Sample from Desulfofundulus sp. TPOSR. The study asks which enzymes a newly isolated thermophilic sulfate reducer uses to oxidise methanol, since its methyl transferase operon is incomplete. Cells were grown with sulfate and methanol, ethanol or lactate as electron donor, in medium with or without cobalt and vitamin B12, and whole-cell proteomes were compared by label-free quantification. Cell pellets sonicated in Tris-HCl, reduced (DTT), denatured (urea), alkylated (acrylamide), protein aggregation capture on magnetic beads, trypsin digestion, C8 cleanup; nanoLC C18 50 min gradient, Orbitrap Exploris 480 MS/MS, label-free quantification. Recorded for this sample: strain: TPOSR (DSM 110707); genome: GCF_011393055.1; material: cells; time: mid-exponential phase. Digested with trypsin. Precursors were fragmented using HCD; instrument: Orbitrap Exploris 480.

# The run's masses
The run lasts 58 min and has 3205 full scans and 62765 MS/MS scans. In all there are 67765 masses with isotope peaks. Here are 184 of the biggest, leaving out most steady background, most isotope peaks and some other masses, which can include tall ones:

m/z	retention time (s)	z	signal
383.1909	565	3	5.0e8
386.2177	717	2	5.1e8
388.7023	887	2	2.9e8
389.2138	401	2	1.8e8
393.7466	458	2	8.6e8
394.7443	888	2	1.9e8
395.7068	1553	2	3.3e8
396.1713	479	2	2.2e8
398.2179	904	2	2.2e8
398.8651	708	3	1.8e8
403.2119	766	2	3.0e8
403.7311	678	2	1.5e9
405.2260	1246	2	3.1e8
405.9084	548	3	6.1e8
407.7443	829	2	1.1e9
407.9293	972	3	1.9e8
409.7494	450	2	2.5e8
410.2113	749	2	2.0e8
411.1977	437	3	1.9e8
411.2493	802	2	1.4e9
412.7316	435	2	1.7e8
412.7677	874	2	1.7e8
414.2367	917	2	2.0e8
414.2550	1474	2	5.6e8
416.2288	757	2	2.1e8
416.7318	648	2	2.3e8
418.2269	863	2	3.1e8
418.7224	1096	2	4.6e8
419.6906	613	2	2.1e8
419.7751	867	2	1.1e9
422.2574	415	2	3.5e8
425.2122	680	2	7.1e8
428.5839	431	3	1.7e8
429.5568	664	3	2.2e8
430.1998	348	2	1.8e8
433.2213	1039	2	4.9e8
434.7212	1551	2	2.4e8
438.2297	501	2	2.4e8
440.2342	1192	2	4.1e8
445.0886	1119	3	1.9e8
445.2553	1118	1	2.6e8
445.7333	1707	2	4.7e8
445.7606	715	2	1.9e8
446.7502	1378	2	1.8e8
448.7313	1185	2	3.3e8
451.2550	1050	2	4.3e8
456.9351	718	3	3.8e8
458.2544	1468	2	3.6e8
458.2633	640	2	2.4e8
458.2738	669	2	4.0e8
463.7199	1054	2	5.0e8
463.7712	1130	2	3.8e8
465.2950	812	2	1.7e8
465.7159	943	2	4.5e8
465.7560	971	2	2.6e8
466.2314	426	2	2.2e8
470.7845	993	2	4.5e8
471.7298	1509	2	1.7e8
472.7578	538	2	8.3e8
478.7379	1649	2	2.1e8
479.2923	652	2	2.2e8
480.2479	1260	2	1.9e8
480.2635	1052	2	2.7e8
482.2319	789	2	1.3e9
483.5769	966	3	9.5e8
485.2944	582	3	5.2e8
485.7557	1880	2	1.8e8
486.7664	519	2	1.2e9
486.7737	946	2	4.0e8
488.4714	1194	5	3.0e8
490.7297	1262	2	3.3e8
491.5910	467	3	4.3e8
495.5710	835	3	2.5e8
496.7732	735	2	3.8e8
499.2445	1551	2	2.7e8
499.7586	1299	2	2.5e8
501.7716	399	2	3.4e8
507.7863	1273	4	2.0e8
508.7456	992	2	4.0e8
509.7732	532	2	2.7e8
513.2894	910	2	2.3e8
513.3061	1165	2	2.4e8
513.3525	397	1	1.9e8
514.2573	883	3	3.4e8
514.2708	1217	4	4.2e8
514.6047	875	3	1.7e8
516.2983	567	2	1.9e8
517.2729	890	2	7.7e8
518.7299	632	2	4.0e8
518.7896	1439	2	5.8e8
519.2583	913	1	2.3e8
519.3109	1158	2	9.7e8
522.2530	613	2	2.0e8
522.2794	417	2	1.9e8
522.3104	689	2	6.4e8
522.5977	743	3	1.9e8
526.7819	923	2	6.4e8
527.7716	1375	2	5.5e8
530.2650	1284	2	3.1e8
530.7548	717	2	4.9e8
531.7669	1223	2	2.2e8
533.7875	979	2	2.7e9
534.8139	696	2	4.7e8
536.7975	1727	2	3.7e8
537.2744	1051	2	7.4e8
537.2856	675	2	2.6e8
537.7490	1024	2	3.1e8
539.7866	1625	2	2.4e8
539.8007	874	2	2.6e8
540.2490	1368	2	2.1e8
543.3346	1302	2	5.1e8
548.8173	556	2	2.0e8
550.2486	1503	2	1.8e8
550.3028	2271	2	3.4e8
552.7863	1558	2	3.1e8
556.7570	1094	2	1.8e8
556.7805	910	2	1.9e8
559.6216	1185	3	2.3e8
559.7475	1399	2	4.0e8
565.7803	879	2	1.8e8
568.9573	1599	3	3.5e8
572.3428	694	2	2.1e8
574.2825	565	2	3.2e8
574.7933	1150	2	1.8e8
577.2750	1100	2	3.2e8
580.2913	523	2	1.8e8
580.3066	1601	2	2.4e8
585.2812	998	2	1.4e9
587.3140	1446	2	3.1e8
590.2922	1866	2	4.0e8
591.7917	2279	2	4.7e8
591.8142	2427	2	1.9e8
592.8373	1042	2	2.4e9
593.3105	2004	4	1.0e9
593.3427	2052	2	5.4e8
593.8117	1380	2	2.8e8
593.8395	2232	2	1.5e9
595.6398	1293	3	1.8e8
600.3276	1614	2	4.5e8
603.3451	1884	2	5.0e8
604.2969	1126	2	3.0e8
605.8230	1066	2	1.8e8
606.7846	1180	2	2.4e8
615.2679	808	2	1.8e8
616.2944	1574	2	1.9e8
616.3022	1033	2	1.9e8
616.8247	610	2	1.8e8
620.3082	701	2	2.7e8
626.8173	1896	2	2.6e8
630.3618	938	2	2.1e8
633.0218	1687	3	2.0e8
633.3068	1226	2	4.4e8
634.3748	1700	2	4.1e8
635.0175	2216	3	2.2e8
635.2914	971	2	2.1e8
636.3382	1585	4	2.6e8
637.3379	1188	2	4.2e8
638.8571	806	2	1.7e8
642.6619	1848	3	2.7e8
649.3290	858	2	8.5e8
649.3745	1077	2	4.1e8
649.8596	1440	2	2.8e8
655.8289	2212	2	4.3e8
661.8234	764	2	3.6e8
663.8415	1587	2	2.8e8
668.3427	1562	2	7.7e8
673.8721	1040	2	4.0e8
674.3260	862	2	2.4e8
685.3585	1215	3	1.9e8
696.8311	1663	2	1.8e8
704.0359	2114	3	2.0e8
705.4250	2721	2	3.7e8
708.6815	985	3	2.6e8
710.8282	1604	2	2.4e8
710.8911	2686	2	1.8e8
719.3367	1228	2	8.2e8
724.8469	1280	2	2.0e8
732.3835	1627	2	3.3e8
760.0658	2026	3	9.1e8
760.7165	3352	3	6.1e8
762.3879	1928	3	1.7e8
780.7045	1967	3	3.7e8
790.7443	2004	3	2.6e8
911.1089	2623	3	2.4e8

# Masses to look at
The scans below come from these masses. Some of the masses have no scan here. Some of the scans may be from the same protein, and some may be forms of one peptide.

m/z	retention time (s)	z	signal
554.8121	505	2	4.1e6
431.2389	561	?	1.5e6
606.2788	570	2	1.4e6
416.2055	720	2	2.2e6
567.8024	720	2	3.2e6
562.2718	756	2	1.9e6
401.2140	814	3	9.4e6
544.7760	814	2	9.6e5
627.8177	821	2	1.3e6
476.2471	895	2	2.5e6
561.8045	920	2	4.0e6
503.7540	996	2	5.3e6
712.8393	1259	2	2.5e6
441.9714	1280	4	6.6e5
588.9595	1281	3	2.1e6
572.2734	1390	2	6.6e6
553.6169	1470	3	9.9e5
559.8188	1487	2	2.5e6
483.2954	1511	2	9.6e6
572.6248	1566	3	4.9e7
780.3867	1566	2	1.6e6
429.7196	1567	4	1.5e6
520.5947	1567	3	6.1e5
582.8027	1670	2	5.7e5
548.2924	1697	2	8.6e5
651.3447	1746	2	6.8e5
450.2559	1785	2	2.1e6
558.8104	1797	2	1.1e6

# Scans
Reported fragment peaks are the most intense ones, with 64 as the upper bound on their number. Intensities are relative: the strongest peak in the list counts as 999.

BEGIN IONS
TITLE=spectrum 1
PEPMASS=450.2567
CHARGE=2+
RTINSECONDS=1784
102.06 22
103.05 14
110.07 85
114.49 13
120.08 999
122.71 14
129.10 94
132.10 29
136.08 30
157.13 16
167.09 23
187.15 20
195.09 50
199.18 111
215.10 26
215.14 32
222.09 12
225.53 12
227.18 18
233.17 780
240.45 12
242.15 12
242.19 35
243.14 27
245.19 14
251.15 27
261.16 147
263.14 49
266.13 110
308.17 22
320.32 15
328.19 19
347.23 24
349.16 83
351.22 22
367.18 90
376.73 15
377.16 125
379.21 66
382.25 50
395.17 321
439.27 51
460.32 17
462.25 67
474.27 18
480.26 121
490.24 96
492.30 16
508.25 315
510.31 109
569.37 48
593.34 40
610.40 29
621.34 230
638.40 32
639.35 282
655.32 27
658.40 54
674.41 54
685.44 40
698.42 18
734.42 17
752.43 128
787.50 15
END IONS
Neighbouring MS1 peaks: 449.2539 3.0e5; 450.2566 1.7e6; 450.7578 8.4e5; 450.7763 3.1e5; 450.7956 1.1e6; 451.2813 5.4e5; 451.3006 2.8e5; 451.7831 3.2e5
Sequence: FLEAGHIL - 99%
Fragment annotation: 102.06 immonium E, 110.07 immonium H, 120.08 immonium F, 132.10 y1, 167.09 internal GH-CO, 195.09 internal GH, 215.14 internal LE-CO, 227.18 y2-H2O, 233.17 a2, 243.14 internal LE, 251.15 internal HI, 261.16 b2, 266.13 internal AGH, 308.17 internal GHI, 379.21 internal AGHI, 382.25 y3, 395.17 internal EAGH, 439.27 y4, 510.31 y5, 621.34 y6-H2O, 639.35 y6, 655.32 b6, 734.42 y7-H2O, 752.43 y7

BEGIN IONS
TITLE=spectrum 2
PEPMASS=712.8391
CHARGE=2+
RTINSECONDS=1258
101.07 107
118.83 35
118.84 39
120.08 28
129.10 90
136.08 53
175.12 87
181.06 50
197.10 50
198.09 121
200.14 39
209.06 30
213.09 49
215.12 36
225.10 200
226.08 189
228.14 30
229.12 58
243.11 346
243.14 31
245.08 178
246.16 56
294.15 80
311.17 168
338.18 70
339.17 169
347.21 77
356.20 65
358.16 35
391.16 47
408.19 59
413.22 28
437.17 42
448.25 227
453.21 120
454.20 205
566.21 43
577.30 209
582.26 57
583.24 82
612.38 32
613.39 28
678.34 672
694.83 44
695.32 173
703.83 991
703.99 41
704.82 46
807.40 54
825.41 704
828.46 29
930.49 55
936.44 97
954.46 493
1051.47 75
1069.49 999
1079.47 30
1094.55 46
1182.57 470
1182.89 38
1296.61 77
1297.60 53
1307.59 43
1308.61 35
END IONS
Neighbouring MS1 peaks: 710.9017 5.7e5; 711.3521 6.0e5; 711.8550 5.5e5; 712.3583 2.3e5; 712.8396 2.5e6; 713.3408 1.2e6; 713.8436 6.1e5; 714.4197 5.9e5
Sequence: QNIDEFTETTAR - 99%
Fragment annotation: 101.07 a1, 120.08 immonium F, 175.12 y1, 200.14 internal NI-CO, 215.12 a2, 225.10 b2-H2O, 226.08 b2-NH3, 228.14 internal NI, 229.12 internal ID, 243.11 b2, 245.08 internal DE, 246.16 y2, 338.18 b3-H2O, 339.17 b3-NH3, 347.21 y3, 356.20 b3, 358.16 internal IDE, 448.25 y4, 453.21 b4-H2O, 454.20 b4-NH3, 577.30 y5, 582.26 b5-H2O, 583.24 b5-NH3, 678.34 y6, 703.83 precursor-H2O²⁺, 807.40 y7-H2O, 825.41 y7, 936.44 y8-H2O, 954.46 y8, 1051.47 y9-H2O, 1069.49 y9, 1182.57 y10, 1296.61 y11

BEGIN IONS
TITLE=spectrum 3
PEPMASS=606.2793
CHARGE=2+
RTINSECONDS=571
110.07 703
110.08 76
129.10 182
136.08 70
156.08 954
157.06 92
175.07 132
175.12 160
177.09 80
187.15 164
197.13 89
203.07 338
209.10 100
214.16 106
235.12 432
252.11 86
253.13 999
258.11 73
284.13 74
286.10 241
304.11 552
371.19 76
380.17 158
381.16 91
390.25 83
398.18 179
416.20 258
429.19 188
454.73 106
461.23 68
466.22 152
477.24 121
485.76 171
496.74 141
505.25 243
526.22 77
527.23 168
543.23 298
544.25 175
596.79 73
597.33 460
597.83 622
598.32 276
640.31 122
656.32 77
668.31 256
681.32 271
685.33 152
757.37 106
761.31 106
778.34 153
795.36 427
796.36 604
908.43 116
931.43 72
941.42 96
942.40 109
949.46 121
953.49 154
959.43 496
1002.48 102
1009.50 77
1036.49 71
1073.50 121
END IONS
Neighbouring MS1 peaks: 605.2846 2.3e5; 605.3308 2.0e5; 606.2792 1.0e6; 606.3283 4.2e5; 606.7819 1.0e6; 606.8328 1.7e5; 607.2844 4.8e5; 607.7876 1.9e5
Sequence: SDTINHQYPH - 99%
Fragment annotation: 110.07 immonium H, 136.08 immonium Y, 156.08 y1, 175.07 a2, 203.07 b2, 235.12 y2-H2O, 252.11 internal NH, 253.13 y2, 286.10 b3-H2O, 304.11 b3, 380.17 internal NHQ, 398.18 y6²⁺, 416.20 y3, 429.19 internal HQY, 454.73 y7²⁺, 496.74 y8-NH3²⁺, 505.25 y8²⁺, 527.23 y4-NH3, 543.23 internal NHQY, 544.25 y4, 640.31 a6, 668.31 b6, 681.32 y5, 778.34 b7-H2O, 795.36 y6, 796.36 b7, 908.43 y7, 931.43 a8, 941.42 b8-H2O, 942.40 b8-NH3, 959.43 b8, 1009.50 y8

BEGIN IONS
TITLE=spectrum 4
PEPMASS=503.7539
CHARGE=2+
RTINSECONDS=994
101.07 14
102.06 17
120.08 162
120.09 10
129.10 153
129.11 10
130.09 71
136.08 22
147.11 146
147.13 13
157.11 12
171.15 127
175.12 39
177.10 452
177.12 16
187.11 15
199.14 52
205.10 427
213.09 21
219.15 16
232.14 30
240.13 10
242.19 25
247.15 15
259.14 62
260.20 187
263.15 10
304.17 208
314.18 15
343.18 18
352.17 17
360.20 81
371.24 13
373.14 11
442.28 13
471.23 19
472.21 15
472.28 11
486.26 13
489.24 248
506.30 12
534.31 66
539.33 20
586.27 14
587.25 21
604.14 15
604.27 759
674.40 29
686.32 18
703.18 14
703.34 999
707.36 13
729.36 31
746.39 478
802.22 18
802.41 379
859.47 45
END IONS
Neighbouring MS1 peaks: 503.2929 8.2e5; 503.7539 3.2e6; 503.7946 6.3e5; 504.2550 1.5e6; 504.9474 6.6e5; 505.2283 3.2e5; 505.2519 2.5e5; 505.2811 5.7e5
Sequence: GFVVDEQGR - 99%
Fragment annotation: 101.07 immonium Q, 102.06 immonium E, 120.08 immonium F, 129.11 immonium R, 157.11 y1-H2O, 171.15 internal VV-CO, 175.12 y1, 177.10 a2, 199.14 internal VV, 205.10 b2, 219.15 internal FV-CO, 232.14 y2, 247.15 internal FV, 304.17 b3, 314.18 internal VVD, 343.18 y3-NH3, 352.17 y6²⁺, 360.20 y3, 373.14 internal DEQ, 471.23 y4-H2O, 472.21 internal VDEQ, 489.24 y4, 587.25 y5-NH3, 604.27 y5, 686.32 y6-NH3, 703.34 y6, 802.41 y7

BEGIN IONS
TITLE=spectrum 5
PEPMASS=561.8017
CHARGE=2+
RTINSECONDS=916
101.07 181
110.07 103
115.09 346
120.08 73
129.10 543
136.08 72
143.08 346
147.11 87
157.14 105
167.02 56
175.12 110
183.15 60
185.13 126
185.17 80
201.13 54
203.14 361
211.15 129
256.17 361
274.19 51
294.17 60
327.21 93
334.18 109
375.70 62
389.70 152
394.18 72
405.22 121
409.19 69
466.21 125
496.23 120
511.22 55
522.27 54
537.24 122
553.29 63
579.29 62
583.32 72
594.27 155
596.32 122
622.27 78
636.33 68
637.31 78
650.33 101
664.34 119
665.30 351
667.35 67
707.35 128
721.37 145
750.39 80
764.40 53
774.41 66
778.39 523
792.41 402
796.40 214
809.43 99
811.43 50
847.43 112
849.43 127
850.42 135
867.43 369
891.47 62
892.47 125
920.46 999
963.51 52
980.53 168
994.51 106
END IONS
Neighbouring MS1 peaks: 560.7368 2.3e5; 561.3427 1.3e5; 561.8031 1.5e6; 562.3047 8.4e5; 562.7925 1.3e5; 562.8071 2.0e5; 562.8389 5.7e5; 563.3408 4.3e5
Sequence: AALAAEHGAQLA - 99%
Fragment annotation: 101.07 immonium Q, 110.07 immonium H, 115.09 a2, 143.08 b2, 185.13 y2-H2O, 203.14 y2, 256.17 b3, 327.21 b4, 389.70 y8-H2O²⁺, 394.18 internal HGAQ, 409.19 internal AAEH, 553.29 precursor-NH3²⁺, 579.29 y6-NH3, 596.32 y6, 664.34 b7, 707.35 y7-H2O, 721.37 b8, 764.40 a9, 778.39 y8-H2O, 792.41 b9, 796.40 y8, 849.43 y9-H2O, 850.42 y9-NH3, 867.43 y9, 892.47 a10, 920.46 b10, 963.51 y10-NH3, 980.53 y10

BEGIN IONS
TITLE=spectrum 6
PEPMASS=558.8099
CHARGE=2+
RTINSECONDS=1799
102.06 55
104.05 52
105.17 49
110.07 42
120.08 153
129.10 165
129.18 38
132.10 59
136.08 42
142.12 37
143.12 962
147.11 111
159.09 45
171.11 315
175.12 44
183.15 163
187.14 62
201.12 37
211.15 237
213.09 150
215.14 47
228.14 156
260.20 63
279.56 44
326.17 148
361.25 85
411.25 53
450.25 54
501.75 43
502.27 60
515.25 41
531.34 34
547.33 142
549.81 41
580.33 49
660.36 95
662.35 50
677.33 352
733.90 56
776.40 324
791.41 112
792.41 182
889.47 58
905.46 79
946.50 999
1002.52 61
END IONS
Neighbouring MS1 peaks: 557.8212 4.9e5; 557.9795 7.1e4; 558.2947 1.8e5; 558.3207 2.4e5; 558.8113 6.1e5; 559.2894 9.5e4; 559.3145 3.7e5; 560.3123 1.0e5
Sequence: AVGLNDWTIK - 99%
Fragment annotation: 129.10 y1-H2O, 143.12 a2, 147.11 y1, 159.09 immonium W, 171.11 b2, 187.14 internal TI-CO, 215.14 internal TI, 228.14 b3, 260.20 y2, 361.25 y3, 547.33 y4, 662.35 y5, 776.40 y6, 946.50 y8

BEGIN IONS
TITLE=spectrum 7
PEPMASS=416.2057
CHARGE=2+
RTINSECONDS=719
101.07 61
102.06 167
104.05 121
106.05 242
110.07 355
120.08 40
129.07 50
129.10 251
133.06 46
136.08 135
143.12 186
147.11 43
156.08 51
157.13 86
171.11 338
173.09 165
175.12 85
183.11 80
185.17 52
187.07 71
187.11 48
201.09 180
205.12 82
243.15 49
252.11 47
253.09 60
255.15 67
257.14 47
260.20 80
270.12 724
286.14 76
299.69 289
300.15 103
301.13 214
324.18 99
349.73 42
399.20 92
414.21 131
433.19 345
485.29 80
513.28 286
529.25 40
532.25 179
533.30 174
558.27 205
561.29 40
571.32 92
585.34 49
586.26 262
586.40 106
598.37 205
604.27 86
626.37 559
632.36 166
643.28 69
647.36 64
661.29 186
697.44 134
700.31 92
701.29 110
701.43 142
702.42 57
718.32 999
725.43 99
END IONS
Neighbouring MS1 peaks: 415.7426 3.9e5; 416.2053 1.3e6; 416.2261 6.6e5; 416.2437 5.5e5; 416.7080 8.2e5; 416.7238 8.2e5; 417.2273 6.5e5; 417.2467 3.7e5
Sequence: LGEVYHN - 99%
Fragment annotation: 102.06 immonium E, 110.07 immonium H, 133.06 y1, 136.08 immonium Y, 143.12 a2, 171.11 b2, 252.11 y2-H2O, 253.09 y2-NH3, 270.12 y2, 286.14 internal GEV, 300.15 b3, 433.19 y3, 532.25 y4, 643.28 y5-H2O, 661.29 y5, 700.31 y6-H2O, 701.29 y6-NH3, 718.32 y6

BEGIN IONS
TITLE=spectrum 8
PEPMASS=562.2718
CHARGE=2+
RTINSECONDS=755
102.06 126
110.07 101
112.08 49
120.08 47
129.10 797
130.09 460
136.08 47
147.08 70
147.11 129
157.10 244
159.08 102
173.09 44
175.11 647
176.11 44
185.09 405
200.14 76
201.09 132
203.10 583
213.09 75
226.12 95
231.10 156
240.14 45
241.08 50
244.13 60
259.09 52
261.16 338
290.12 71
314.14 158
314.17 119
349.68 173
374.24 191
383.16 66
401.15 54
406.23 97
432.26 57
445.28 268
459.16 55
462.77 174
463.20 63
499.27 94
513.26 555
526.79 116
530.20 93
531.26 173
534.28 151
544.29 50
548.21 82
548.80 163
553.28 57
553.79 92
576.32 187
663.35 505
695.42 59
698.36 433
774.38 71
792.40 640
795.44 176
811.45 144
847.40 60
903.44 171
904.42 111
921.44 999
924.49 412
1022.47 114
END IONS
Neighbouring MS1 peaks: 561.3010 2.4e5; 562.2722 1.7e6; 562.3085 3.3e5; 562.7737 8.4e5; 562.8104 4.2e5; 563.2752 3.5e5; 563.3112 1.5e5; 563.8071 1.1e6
Sequence: TTEESMALNK - 99%
Fragment annotation: 102.06 immonium E, 129.10 y1-H2O, 130.09 y1-NH3, 147.11 y1, 175.11 a2, 176.11 a2 isotope, 185.09 b2-H2O, 203.10 b2, 213.09 internal TE-H2O, 231.10 internal TE, 241.08 internal EE-H2O, 244.13 y2-NH3, 259.09 internal EE, 261.16 y2, 290.12 internal SMA, 314.14 b3-H2O, 374.24 y3, 445.28 y4, 576.32 y5, 663.35 y6, 774.38 y7-H2O, 792.40 y7, 903.44 y8-H2O, 904.42 y8-NH3, 921.44 y8, 1022.47 y9

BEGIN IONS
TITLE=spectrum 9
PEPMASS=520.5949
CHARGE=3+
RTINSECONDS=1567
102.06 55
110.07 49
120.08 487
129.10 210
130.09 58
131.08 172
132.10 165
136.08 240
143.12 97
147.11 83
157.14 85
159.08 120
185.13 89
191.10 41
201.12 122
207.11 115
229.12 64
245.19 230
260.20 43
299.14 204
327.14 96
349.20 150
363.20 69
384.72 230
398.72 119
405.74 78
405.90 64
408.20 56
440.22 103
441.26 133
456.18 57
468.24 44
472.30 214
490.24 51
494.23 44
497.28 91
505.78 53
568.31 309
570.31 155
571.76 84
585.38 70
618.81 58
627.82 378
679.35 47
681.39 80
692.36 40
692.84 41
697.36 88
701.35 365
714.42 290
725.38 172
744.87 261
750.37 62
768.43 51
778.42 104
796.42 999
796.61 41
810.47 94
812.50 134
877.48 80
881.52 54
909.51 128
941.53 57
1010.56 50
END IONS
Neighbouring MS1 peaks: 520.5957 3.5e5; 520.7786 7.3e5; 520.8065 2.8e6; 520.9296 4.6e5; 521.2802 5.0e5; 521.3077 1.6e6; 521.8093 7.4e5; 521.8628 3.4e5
Sequence: ASFDEEAHRWALK - 99%
Fragment annotation: 102.06 immonium E, 110.07 immonium H, 120.08 immonium F, 129.10 y1-H2O, 130.09 y1-NH3, 131.08 a2, 147.11 y1, 159.08 b2, 260.20 y2, 405.74 y6²⁺, 441.26 y7²⁺, 497.28 y8-NH3²⁺, 505.78 y8²⁺, 570.31 y9²⁺, 618.81 y10-H2O²⁺, 627.82 y10²⁺, 692.84 y11-NH3²⁺, 701.35 y11²⁺, 744.87 y12²⁺, 810.47 y6, 881.52 y7, 1010.56 y8

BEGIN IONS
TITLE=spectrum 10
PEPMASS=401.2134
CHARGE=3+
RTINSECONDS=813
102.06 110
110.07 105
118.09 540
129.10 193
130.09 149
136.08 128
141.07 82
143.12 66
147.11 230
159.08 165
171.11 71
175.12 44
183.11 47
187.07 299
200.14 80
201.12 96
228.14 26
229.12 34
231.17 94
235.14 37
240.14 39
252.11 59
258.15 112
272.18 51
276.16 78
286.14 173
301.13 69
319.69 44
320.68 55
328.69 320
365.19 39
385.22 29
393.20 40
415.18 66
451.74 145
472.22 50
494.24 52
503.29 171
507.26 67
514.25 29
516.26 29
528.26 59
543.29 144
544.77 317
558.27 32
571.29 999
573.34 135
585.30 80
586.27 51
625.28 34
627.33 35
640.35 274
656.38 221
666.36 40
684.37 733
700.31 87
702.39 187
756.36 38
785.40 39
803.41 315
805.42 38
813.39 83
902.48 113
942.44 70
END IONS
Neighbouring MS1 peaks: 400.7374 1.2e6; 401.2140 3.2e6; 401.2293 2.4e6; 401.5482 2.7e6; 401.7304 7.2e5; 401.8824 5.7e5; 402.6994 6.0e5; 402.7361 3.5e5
Compared with scan 7, the neutral mass is about 370.22 Da heavier. The peaks in common include scan 7's b2. Shifted by that mass: scan 7's y1 to 503.29 (y4 here), y2 to 640.35 (y5 here), y3 to 803.41 (y6 here), y4 to 902.48 (y7 here).
Sequence: LGEVYHNIEK - 99%
Fragment annotation: 102.06 immonium E, 110.07 immonium H, 129.10 y1-H2O, 130.09 y1-NH3, 136.08 immonium Y, 143.12 a2, 147.11 y1, 171.11 b2, 258.15 y2-H2O, 276.16 y2, 286.14 internal GEV, 320.68 y5²⁺, 365.19 internal HNI, 393.20 y6-H2O²⁺, 415.18 internal YHN, 451.74 y7²⁺, 494.24 internal HNIE, 503.29 y4, 507.26 y8-H2O²⁺, 514.25 internal VYHN, 516.26 y8²⁺, 528.26 internal YHNI, 544.77 y9²⁺, 640.35 y5, 785.40 y6-H2O, 803.41 y6, 813.39 b7, 902.48 y7

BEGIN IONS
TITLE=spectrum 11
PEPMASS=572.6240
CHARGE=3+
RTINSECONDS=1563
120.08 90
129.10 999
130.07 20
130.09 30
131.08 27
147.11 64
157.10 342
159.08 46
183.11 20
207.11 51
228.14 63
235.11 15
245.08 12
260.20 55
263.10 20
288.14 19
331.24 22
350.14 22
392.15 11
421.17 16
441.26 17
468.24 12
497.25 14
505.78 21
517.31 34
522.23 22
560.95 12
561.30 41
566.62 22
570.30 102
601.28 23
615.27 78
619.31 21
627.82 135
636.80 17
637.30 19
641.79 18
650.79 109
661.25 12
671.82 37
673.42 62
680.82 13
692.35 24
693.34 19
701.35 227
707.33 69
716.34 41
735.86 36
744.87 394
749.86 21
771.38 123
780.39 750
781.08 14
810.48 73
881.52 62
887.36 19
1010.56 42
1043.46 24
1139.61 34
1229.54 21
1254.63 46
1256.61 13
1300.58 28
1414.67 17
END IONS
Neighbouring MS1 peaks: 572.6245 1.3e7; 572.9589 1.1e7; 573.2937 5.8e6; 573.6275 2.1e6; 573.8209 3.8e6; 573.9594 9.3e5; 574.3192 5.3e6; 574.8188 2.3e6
Relative to scan 9, the neutral mass is about 156.09 Da heavier. The two peak together, so the shorter may have broken off the longer in the ion source. The peaks in common include that scan's y7, y7²⁺, y8, y8²⁺, y9²⁺, y10²⁺, y11²⁺ and y12²⁺.
Sequence: GVASFDEEAHRWALK - 99%
Fragment annotation: 120.08 immonium F, 129.10 a2, 130.09 y1-NH3, 131.08 internal AS-CO, 147.11 y1, 157.10 b2, 159.08 internal AS, 207.11 internal SF-CO, 228.14 b3, 235.11 internal SF, 245.08 internal DE, 260.20 y2, 263.10 internal FD, 331.24 y3, 350.14 internal SFD, 392.15 internal FDE, 421.17 internal ASFD, 441.26 y7²⁺, 505.78 y8²⁺, 517.31 y4, 522.23 b10²⁺, 561.30 y9-H2O²⁺, 566.62 precursor-H2O³⁺, 570.30 y9²⁺, 627.82 y10²⁺, 673.42 y5, 692.35 y11-H2O²⁺, 701.35 y11²⁺, 735.86 y12-H2O²⁺, 744.87 y12²⁺, 771.38 y13-H2O²⁺, 780.39 y13²⁺, 810.48 y6, 881.52 y7, 1010.56 y8, 1139.61 y9, 1254.63 y10

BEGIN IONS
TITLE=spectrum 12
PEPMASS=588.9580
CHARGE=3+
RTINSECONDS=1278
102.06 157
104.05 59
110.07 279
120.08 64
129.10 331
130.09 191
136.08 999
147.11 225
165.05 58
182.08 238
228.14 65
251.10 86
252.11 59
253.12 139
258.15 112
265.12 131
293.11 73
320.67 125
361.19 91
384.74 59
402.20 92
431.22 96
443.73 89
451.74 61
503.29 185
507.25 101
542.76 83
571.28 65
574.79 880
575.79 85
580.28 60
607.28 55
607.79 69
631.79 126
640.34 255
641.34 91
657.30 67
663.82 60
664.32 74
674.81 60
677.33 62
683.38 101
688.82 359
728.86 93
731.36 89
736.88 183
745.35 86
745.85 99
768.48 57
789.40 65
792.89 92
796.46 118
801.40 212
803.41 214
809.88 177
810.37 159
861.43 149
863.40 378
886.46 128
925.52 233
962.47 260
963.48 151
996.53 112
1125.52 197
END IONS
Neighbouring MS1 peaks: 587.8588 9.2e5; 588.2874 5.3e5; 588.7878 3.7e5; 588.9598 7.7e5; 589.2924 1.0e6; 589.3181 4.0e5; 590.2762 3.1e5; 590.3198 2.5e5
Relative to scan 10, the neutral mass is about 563.23 Da heavier. Shared peaks include scan 10's y1, y4, y5, y5²⁺, y6 and y7²⁺.
Sequence: YEDRLGEVYHNIEK - 99%
Fragment annotation: 102.06 immonium E, 110.07 immonium H, 129.10 y1-H2O, 130.09 y1-NH3, 136.08 immonium Y, 147.11 y1, 228.14 internal NI, 252.11 internal HN, 258.15 y2-H2O, 265.12 a2, 293.11 b2, 320.67 y5²⁺, 402.20 y6²⁺, 451.74 y7²⁺, 503.29 y4, 507.25 y8-H2O²⁺, 631.79 b10²⁺, 640.34 y5, 677.33 b5, 688.82 b11²⁺, 736.88 y12²⁺, 745.35 b12²⁺, 745.85 b12²⁺ isotope, 792.89 y13-NH3²⁺, 801.40 y13²⁺, 803.41 y6, 809.88 b13²⁺, 863.40 b7, 962.47 b8, 1125.52 b9

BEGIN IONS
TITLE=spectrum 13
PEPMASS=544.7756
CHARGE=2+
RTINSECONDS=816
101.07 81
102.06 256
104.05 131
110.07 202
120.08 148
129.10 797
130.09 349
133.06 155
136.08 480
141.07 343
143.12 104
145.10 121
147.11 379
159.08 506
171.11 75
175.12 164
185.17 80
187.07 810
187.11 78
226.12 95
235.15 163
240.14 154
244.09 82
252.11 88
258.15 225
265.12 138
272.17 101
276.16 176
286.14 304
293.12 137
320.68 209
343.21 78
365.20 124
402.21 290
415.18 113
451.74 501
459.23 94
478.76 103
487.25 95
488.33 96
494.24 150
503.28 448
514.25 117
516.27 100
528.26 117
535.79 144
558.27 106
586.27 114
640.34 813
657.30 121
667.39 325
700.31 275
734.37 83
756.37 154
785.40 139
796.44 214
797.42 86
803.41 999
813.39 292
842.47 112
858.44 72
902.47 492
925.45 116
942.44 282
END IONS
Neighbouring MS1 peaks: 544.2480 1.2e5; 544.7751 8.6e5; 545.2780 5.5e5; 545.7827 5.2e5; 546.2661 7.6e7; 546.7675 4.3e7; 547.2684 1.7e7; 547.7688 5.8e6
Relative to scan 10, the neutral mass is about 113.08 Da lighter. The two peak together, so the shorter may have broken off the longer in the ion source. Shared peaks include scan 10's y2, y4, y5, y5²⁺, y6, y7, y7²⁺ and y8²⁺. Shifted by that mass: scan 10's b7 to 700.31 (b6 here).
Sequence: GEVYHNIEK - 99%
Fragment annotation: 102.06 immonium E, 110.07 immonium H, 129.10 y1-H2O, 130.09 y1-NH3, 136.08 immonium Y, 147.11 y1, 159.08 a2, 187.07 b2, 258.15 a3, 276.16 y2, 286.14 b3, 320.68 y5²⁺, 365.20 internal HNI, 402.21 y6²⁺, 451.74 y7²⁺, 494.24 internal HNIE, 503.28 y4, 516.27 y8²⁺, 528.26 internal YHNI, 558.27 a5, 586.27 b5, 640.34 y5, 700.31 b6, 785.40 y6-H2O, 803.41 y6, 813.39 b7, 902.47 y7, 942.44 b8

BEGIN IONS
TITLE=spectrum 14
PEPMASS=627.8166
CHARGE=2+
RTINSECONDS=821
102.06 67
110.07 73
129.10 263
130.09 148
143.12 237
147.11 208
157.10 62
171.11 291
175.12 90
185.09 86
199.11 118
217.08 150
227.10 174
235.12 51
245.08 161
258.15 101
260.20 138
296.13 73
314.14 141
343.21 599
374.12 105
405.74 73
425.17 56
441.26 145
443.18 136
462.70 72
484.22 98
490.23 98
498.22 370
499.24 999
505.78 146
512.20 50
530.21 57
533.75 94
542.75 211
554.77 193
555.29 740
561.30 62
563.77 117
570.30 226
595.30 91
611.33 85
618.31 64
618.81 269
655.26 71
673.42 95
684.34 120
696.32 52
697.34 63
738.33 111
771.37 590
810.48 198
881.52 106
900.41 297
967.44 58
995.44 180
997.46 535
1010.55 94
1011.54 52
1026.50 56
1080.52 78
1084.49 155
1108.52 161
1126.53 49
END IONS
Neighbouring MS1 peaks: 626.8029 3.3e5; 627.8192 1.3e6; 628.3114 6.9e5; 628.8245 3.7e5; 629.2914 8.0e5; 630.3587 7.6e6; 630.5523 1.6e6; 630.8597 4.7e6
Compared with scan 9, the neutral mass is about 305.14 Da lighter. Recurring here: scan 9's y2, y6, y6²⁺, y7, y7²⁺, y8, y8²⁺ and y9²⁺.
Sequence: DEEAHRWALK - 99%
Fragment annotation: 102.06 immonium E, 110.07 immonium H, 129.10 y1-H2O, 130.09 y1-NH3, 147.11 y1, 217.08 a2, 245.08 b2, 260.20 y2, 374.12 b3, 405.74 y6²⁺, 441.26 y7²⁺, 462.70 b7²⁺, 498.22 b8²⁺, 505.78 y8²⁺, 554.77 b9²⁺, 561.30 y9-H2O²⁺, 570.30 y9²⁺, 618.81 precursor-H2O²⁺, 673.42 y5, 738.33 b6, 810.48 y6, 881.52 y7, 967.44 a8, 995.44 b8, 1010.55 y8, 1080.52 a9, 1108.52 b9

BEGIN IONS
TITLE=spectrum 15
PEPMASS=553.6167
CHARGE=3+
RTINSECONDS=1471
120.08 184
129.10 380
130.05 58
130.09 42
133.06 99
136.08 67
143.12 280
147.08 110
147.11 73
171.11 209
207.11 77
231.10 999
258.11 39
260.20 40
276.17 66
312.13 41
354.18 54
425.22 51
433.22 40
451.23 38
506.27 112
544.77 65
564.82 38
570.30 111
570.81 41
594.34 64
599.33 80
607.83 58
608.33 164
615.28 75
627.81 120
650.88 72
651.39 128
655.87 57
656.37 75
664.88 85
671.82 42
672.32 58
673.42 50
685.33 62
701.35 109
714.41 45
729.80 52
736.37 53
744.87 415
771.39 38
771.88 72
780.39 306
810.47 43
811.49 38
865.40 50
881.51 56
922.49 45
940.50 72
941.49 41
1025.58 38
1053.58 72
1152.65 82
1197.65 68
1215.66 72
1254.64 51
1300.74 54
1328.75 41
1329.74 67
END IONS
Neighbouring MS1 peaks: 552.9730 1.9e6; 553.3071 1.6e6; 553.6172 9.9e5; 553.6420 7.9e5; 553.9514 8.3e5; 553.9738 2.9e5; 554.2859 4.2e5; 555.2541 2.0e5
Against scan 11, this peptide measures about 57.02 Da lighter. Recurring here: scan 11's y6, y7, y9²⁺, y10, y10²⁺, y11²⁺, y12²⁺ and y13²⁺. Shifted by that mass: scan 11's b3 to 171.11 (b2 here).
Sequence: VASFDEEAHRWALK - 99%
Fragment annotation: 120.08 immonium F, 129.10 y1-H2O, 130.09 y1-NH3, 143.12 a2, 147.11 y1, 171.11 b2, 260.20 y2, 570.30 y9²⁺, 627.81 y10²⁺, 673.42 y5, 701.35 y11²⁺, 736.37 y12-NH3²⁺, 744.87 y12²⁺, 771.39 y13-H2O²⁺, 771.88 y13-NH3²⁺, 780.39 y13²⁺, 810.47 y6, 881.51 y7, 1254.64 y10

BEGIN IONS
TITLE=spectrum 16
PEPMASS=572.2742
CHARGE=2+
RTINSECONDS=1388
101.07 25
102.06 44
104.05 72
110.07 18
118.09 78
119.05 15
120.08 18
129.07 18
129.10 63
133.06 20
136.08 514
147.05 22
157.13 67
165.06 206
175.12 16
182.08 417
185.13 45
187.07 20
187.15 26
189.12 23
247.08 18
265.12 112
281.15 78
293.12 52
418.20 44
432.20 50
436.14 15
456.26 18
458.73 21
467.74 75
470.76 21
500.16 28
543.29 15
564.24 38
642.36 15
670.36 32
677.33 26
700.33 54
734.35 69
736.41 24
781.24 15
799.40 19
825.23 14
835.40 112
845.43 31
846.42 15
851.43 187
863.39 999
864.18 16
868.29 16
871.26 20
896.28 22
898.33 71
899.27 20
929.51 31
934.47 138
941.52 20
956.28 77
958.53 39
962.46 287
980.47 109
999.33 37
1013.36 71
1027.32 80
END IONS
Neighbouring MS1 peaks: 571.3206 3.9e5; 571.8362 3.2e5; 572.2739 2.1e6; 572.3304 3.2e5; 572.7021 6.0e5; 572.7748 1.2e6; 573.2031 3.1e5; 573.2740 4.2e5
Compared with scan 12, this peptide measures about 621.32 Da lighter. The peaks in common include that scan's b2, b5, b7 and b8.
Sequence: YEDRLGEVY - 99%
Fragment annotation: 102.06 immonium E, 136.08 immonium Y, 182.08 y1, 187.07 internal GE, 265.12 a2, 281.15 y2, 293.12 b2, 432.20 b7²⁺, 456.26 internal RLGE, 564.24 b4, 677.33 b5, 734.35 b6, 736.41 y6, 835.40 a7, 851.43 y7, 863.39 b7, 934.47 a8, 962.46 b8, 980.47 y8

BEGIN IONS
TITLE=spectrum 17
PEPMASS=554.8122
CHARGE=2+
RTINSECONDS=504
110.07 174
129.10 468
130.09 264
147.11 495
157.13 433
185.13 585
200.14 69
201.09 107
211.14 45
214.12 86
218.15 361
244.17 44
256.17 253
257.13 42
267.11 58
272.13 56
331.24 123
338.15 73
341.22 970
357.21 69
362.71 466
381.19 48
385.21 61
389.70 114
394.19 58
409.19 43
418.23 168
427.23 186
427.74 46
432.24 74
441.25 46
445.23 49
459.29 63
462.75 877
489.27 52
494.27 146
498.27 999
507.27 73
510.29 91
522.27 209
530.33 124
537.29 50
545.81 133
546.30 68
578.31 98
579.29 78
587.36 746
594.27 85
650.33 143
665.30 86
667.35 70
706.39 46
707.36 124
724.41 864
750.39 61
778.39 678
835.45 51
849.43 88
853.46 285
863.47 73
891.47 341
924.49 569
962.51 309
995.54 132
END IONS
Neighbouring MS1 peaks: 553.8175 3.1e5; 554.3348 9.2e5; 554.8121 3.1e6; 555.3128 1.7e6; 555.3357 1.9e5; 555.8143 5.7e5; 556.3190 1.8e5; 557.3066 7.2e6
Sequence: LAAEHGAQLAK - 99%
Fragment annotation: 110.07 immonium H, 129.10 y1-H2O, 130.09 y1-NH3, 147.11 y1, 157.13 a2, 185.13 b2, 200.14 y2-H2O, 201.09 internal AE, 218.15 y2, 256.17 b3, 257.13 internal GAQ, 267.11 internal EH, 272.13 internal AAE, 331.24 y3, 338.15 internal AEH, 357.21 a4, 362.71 y7²⁺, 381.19 b8-NH3²⁺, 385.21 b4, 389.70 b8²⁺, 394.19 internal HGAQ, 409.19 internal AAEH, 418.23 y8-H2O²⁺, 427.23 y8²⁺, 459.29 y4, 462.75 y9²⁺, 489.27 y10-H2O²⁺, 494.27 a5, 498.27 y10²⁺, 522.27 b5, 530.33 y5, 545.81 precursor-H2O²⁺, 546.30 precursor-NH3²⁺, 579.29 b6, 587.36 y6, 650.33 b7, 724.41 y7, 750.39 a8, 778.39 b8, 835.45 y8-H2O, 853.46 y8, 863.47 a9, 891.47 b9, 924.49 y9, 962.51 b10, 995.54 y10

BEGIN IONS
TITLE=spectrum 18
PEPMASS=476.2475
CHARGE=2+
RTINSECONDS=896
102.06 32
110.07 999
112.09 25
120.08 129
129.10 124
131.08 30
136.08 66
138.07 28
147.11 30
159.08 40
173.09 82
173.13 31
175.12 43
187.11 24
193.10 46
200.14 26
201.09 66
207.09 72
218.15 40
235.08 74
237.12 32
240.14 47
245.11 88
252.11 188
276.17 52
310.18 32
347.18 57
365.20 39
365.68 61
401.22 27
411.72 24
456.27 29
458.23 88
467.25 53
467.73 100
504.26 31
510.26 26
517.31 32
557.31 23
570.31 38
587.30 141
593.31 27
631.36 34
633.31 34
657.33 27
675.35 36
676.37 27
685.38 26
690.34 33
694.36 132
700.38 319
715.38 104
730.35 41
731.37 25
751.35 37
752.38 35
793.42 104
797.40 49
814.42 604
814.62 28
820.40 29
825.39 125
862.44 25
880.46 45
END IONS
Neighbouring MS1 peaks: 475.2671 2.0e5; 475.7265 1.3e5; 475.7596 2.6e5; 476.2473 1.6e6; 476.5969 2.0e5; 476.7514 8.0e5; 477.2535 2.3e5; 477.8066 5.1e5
Sequence: HNLWRPE - 99%
Fragment annotation: 102.06 immonium E, 110.07 immonium H, 112.09 immonium R-NH3, 235.08 b2-NH3, 245.11 y2, 252.11 b2, 347.18 b3-H2O, 365.20 b3, 401.22 y3, 456.27 internal LWR, 467.73 precursor-NH3²⁺, 587.30 y4, 690.34 b5-NH3, 700.38 y5, 797.40 y6-NH3, 814.42 y6

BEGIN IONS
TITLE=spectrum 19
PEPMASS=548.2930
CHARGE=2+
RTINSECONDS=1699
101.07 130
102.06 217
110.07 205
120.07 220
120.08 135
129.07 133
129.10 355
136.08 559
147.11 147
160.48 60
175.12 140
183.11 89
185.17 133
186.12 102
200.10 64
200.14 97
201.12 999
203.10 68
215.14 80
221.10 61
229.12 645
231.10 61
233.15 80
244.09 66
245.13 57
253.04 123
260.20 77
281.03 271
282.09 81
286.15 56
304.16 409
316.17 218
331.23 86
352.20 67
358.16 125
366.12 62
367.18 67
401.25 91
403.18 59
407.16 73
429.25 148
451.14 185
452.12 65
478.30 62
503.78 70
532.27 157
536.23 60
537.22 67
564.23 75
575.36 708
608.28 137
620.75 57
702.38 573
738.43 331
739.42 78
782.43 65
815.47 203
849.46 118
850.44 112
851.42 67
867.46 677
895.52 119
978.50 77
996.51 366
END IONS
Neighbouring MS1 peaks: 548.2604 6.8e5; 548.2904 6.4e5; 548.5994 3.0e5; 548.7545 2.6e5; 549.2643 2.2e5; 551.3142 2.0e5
Sequence: VEEYPFAIK - 99%
Fragment annotation: 102.06 immonium E, 120.08 immonium F, 129.10 y1-H2O, 136.08 immonium Y, 147.11 y1, 201.12 a2, 229.12 b2, 245.13 internal PF, 260.20 y2, 316.17 internal PFA, 331.23 y3, 358.16 b3, 429.25 internal PFAI, 478.30 y4, 575.36 y5, 738.43 y6, 849.46 y7-H2O, 850.44 y7-NH3, 867.46 y7, 978.50 y8-H2O, 996.51 y8

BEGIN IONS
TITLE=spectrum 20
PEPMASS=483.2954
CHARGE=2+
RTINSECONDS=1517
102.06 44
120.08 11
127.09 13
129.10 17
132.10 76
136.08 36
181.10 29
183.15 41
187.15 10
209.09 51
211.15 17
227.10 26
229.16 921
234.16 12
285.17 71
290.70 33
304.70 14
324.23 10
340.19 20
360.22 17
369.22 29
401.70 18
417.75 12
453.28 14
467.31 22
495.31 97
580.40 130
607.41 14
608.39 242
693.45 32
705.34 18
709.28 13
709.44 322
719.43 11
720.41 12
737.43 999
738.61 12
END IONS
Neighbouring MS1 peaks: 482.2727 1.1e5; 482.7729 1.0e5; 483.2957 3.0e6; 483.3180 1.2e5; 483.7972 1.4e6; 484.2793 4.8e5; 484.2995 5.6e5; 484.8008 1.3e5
Sequence: AGRPLIEPI - 99%
Fragment annotation: 102.06 immonium E, 132.10 y1, 209.09 internal EP-H2O, 211.15 y2-H2O, 227.10 internal EP, 229.16 y2, 285.17 b3, 304.70 b6²⁺, 324.23 internal PLI, 340.19 y3-H2O, 360.22 b7-H2O²⁺, 369.22 b7²⁺, 417.75 b8²⁺, 453.28 y4-H2O, 467.31 a5, 495.31 b5, 580.40 a6, 608.39 b6, 709.44 a7, 719.43 b7-H2O, 720.41 b7-NH3, 737.43 b7

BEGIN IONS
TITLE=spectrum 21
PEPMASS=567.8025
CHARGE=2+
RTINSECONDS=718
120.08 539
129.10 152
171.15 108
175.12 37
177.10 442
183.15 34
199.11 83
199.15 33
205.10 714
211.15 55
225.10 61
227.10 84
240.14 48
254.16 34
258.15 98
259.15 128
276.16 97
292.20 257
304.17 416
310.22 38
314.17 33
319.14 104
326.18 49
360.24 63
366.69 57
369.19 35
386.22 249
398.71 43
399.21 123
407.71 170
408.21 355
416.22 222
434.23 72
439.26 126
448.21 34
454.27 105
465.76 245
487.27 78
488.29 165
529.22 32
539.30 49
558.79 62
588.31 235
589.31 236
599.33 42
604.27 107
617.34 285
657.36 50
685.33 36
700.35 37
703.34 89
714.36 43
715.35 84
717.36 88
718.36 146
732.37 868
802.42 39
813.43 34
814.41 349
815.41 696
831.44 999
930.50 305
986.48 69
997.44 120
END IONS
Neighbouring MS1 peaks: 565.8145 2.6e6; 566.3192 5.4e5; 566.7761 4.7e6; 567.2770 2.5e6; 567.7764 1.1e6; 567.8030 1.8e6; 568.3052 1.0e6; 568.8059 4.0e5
Compared with scan 4, this peptide measures about 128.10 Da heavier. The peaks in common include scan 4's b2 and b3. Moved by the same mass: that scan's y2 to 360.24 (y3 here), y3 to 488.29 (y4 here), y4 to 617.34 (y5 here), y5 to 732.37 (y6 here), y6 to 831.44 (y7 here).
Sequence: GFVVDEQGRK - 99%
Fragment annotation: 120.08 immonium F, 129.10 y1-H2O, 171.15 internal VV-CO, 177.10 a2, 199.15 internal VV, 205.10 b2, 304.17 b3, 314.17 internal VVD, 360.24 y3, 366.69 y6²⁺, 407.71 y7-NH3²⁺, 416.22 y7²⁺, 465.76 y8²⁺, 488.29 y4, 599.33 y5-H2O, 617.34 y5, 714.36 y6-H2O, 732.37 y6, 813.43 y7-H2O, 814.41 y7-NH3, 831.44 y7, 930.50 y8

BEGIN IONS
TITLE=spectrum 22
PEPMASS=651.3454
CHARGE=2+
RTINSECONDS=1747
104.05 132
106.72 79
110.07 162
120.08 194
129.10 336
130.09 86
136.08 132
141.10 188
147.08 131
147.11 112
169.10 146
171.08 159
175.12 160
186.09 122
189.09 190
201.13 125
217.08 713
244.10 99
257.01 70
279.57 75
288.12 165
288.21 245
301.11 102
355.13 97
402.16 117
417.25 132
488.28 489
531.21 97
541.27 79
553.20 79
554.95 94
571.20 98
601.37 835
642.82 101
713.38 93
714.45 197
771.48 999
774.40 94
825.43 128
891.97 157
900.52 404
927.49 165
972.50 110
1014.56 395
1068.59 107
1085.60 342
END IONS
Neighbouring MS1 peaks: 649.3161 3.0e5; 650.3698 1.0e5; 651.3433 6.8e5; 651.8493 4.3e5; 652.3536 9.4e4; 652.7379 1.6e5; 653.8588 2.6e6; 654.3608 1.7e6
Sequence: TDANEGIIAELR - 99%
Fragment annotation: 175.12 y1, 186.09 internal AN, 189.09 a2, 217.08 b2, 244.10 internal NE, 288.12 b3, 288.21 y2, 301.11 internal DAN, 402.16 b4, 417.25 y3, 488.28 y4, 531.21 b5, 571.20 b6-NH3, 601.37 y5, 642.82 precursor-NH3²⁺, 714.45 y6, 771.48 y7, 900.52 y8, 1014.56 y9, 1068.59 y10-NH3, 1085.60 y10

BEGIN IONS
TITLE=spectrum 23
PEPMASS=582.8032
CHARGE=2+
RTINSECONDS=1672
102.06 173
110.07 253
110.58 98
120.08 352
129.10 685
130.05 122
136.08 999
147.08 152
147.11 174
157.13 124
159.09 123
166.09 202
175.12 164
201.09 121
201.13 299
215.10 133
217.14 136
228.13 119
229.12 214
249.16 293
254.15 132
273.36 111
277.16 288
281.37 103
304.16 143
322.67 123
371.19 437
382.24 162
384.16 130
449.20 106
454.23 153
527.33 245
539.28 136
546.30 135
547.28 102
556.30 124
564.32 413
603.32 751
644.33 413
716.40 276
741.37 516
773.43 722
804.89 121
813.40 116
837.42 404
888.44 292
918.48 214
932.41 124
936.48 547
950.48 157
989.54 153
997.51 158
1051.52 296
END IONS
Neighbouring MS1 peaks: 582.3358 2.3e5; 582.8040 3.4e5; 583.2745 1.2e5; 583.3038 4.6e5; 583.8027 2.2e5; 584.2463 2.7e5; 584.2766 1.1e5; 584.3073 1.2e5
Sequence: LDYGLGLEER - 99%
Fragment annotation: 102.06 immonium E, 136.08 immonium Y, 175.12 y1, 201.13 a2, 228.13 internal GLG, 229.12 b2, 304.16 y2, 449.20 b4, 546.30 y4, 603.32 y5, 716.40 y6, 773.43 y7, 918.48 y8-H2O, 936.48 y8, 1051.52 y9

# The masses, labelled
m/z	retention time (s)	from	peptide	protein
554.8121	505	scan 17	LAAEHGAQLAK	Universal stress protein family protein (A0A1M6J4N6)
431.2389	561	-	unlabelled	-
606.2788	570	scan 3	SDTINHQYPH	ileS
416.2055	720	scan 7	LGEVYHN	Universal stress protein family protein (A0A1M6J4N6)
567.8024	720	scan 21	GFVVDEQGRK	ileS
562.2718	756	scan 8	TTEESMALNK	Metallo-beta-lactamase family protein (A0A1M6CFG6)
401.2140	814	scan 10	LGEVYHNIEK	Universal stress protein family protein (A0A1M6J4N6)
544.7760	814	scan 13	GEVYHNIEK	Universal stress protein family protein (A0A1M6J4N6)
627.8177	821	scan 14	DEEAHRWALK	Nicotinamidase/pyrazinamidase (A0A1M6DL03)
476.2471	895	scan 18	HNLWRPE	Metallo-beta-lactamase family protein (A0A1M6CFG6)
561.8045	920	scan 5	AALAAEHGAQLA	Universal stress protein family protein (A0A1M6J4N6)
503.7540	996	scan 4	GFVVDEQGR	ileS
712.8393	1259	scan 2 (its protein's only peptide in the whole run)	QNIDEFTETTAR	Acetaldehyde dehydrogenase (A0A6N7IST6) (rests on one peptide)
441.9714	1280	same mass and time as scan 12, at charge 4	YEDRLGEVYHNIEK	Universal stress protein family protein (A0A1M6J4N6)
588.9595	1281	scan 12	YEDRLGEVYHNIEK	Universal stress protein family protein (A0A1M6J4N6)
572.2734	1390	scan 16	YEDRLGEVY	Universal stress protein family protein (A0A1M6J4N6)
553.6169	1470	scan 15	VASFDEEAHRWALK	Nicotinamidase/pyrazinamidase (A0A1M6DL03)
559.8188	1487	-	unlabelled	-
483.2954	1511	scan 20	AGRPLIEPI	Metallo-beta-lactamase family protein (A0A1M6CFG6)
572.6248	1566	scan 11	GVASFDEEAHRWALK	Nicotinamidase/pyrazinamidase (A0A1M6DL03)
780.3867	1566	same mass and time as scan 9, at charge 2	ASFDEEAHRWALK	Nicotinamidase/pyrazinamidase (A0A1M6DL03)
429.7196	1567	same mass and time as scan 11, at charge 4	GVASFDEEAHRWALK	Nicotinamidase/pyrazinamidase (A0A1M6DL03)
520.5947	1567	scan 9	ASFDEEAHRWALK	Nicotinamidase/pyrazinamidase (A0A1M6DL03)
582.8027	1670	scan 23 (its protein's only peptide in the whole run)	LDYGLGLEER	DNA helicase/exodeoxyribonuclease V, subunit B (A0A1M6HA41) (rests on one peptide)
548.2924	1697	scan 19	VEEYPFAIK	Nicotinamidase/pyrazinamidase (A0A1M6DL03)
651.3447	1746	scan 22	TDANEGIIAELR	ileS
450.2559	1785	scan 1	FLEAGHIL	Metallo-beta-lactamase family protein (A0A1M6CFG6)
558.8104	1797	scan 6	AVGLNDWTIK	ileS

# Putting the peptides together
- Scans 1, 8, 18 and 20: 4 peptides of Metallo-beta-lactamase family protein (SAMN02745219_00658, A0A1M6CFG6, Desulfofundulus thermosubterraneus). These scans cover residues 117-125, 157-164, 320-329 and 354-360 of its 520 residues.
- Scans 3, 4, 6, 21 and 22: 5 peptides of Isoleucine--tRNA ligase (ileS, A0A1M6CHS0, Desulfofundulus thermosubterraneus). These scans cover residues 275-284, 367-378, 386-395 and 589-598 of its 931 residues.
- Scans 5, 7, 10, 12, 13, 16 and 17: 7 peptides of Universal stress protein family protein (SAMN02745219_02505, A0A1M6J4N6, Desulfofundulus thermosubterraneus). These scans cover residues 15-27 and 49-62 of its 66 residues.
- Scans 9, 11, 14, 15 and 19: 5 peptides of Nicotinamidase/pyrazinamidase (SAMN02745219_00961, A0A1M6DL03, Desulfofundulus thermosubterraneus). These scans cover residues 87-95 and 152-166 of its 177 residues.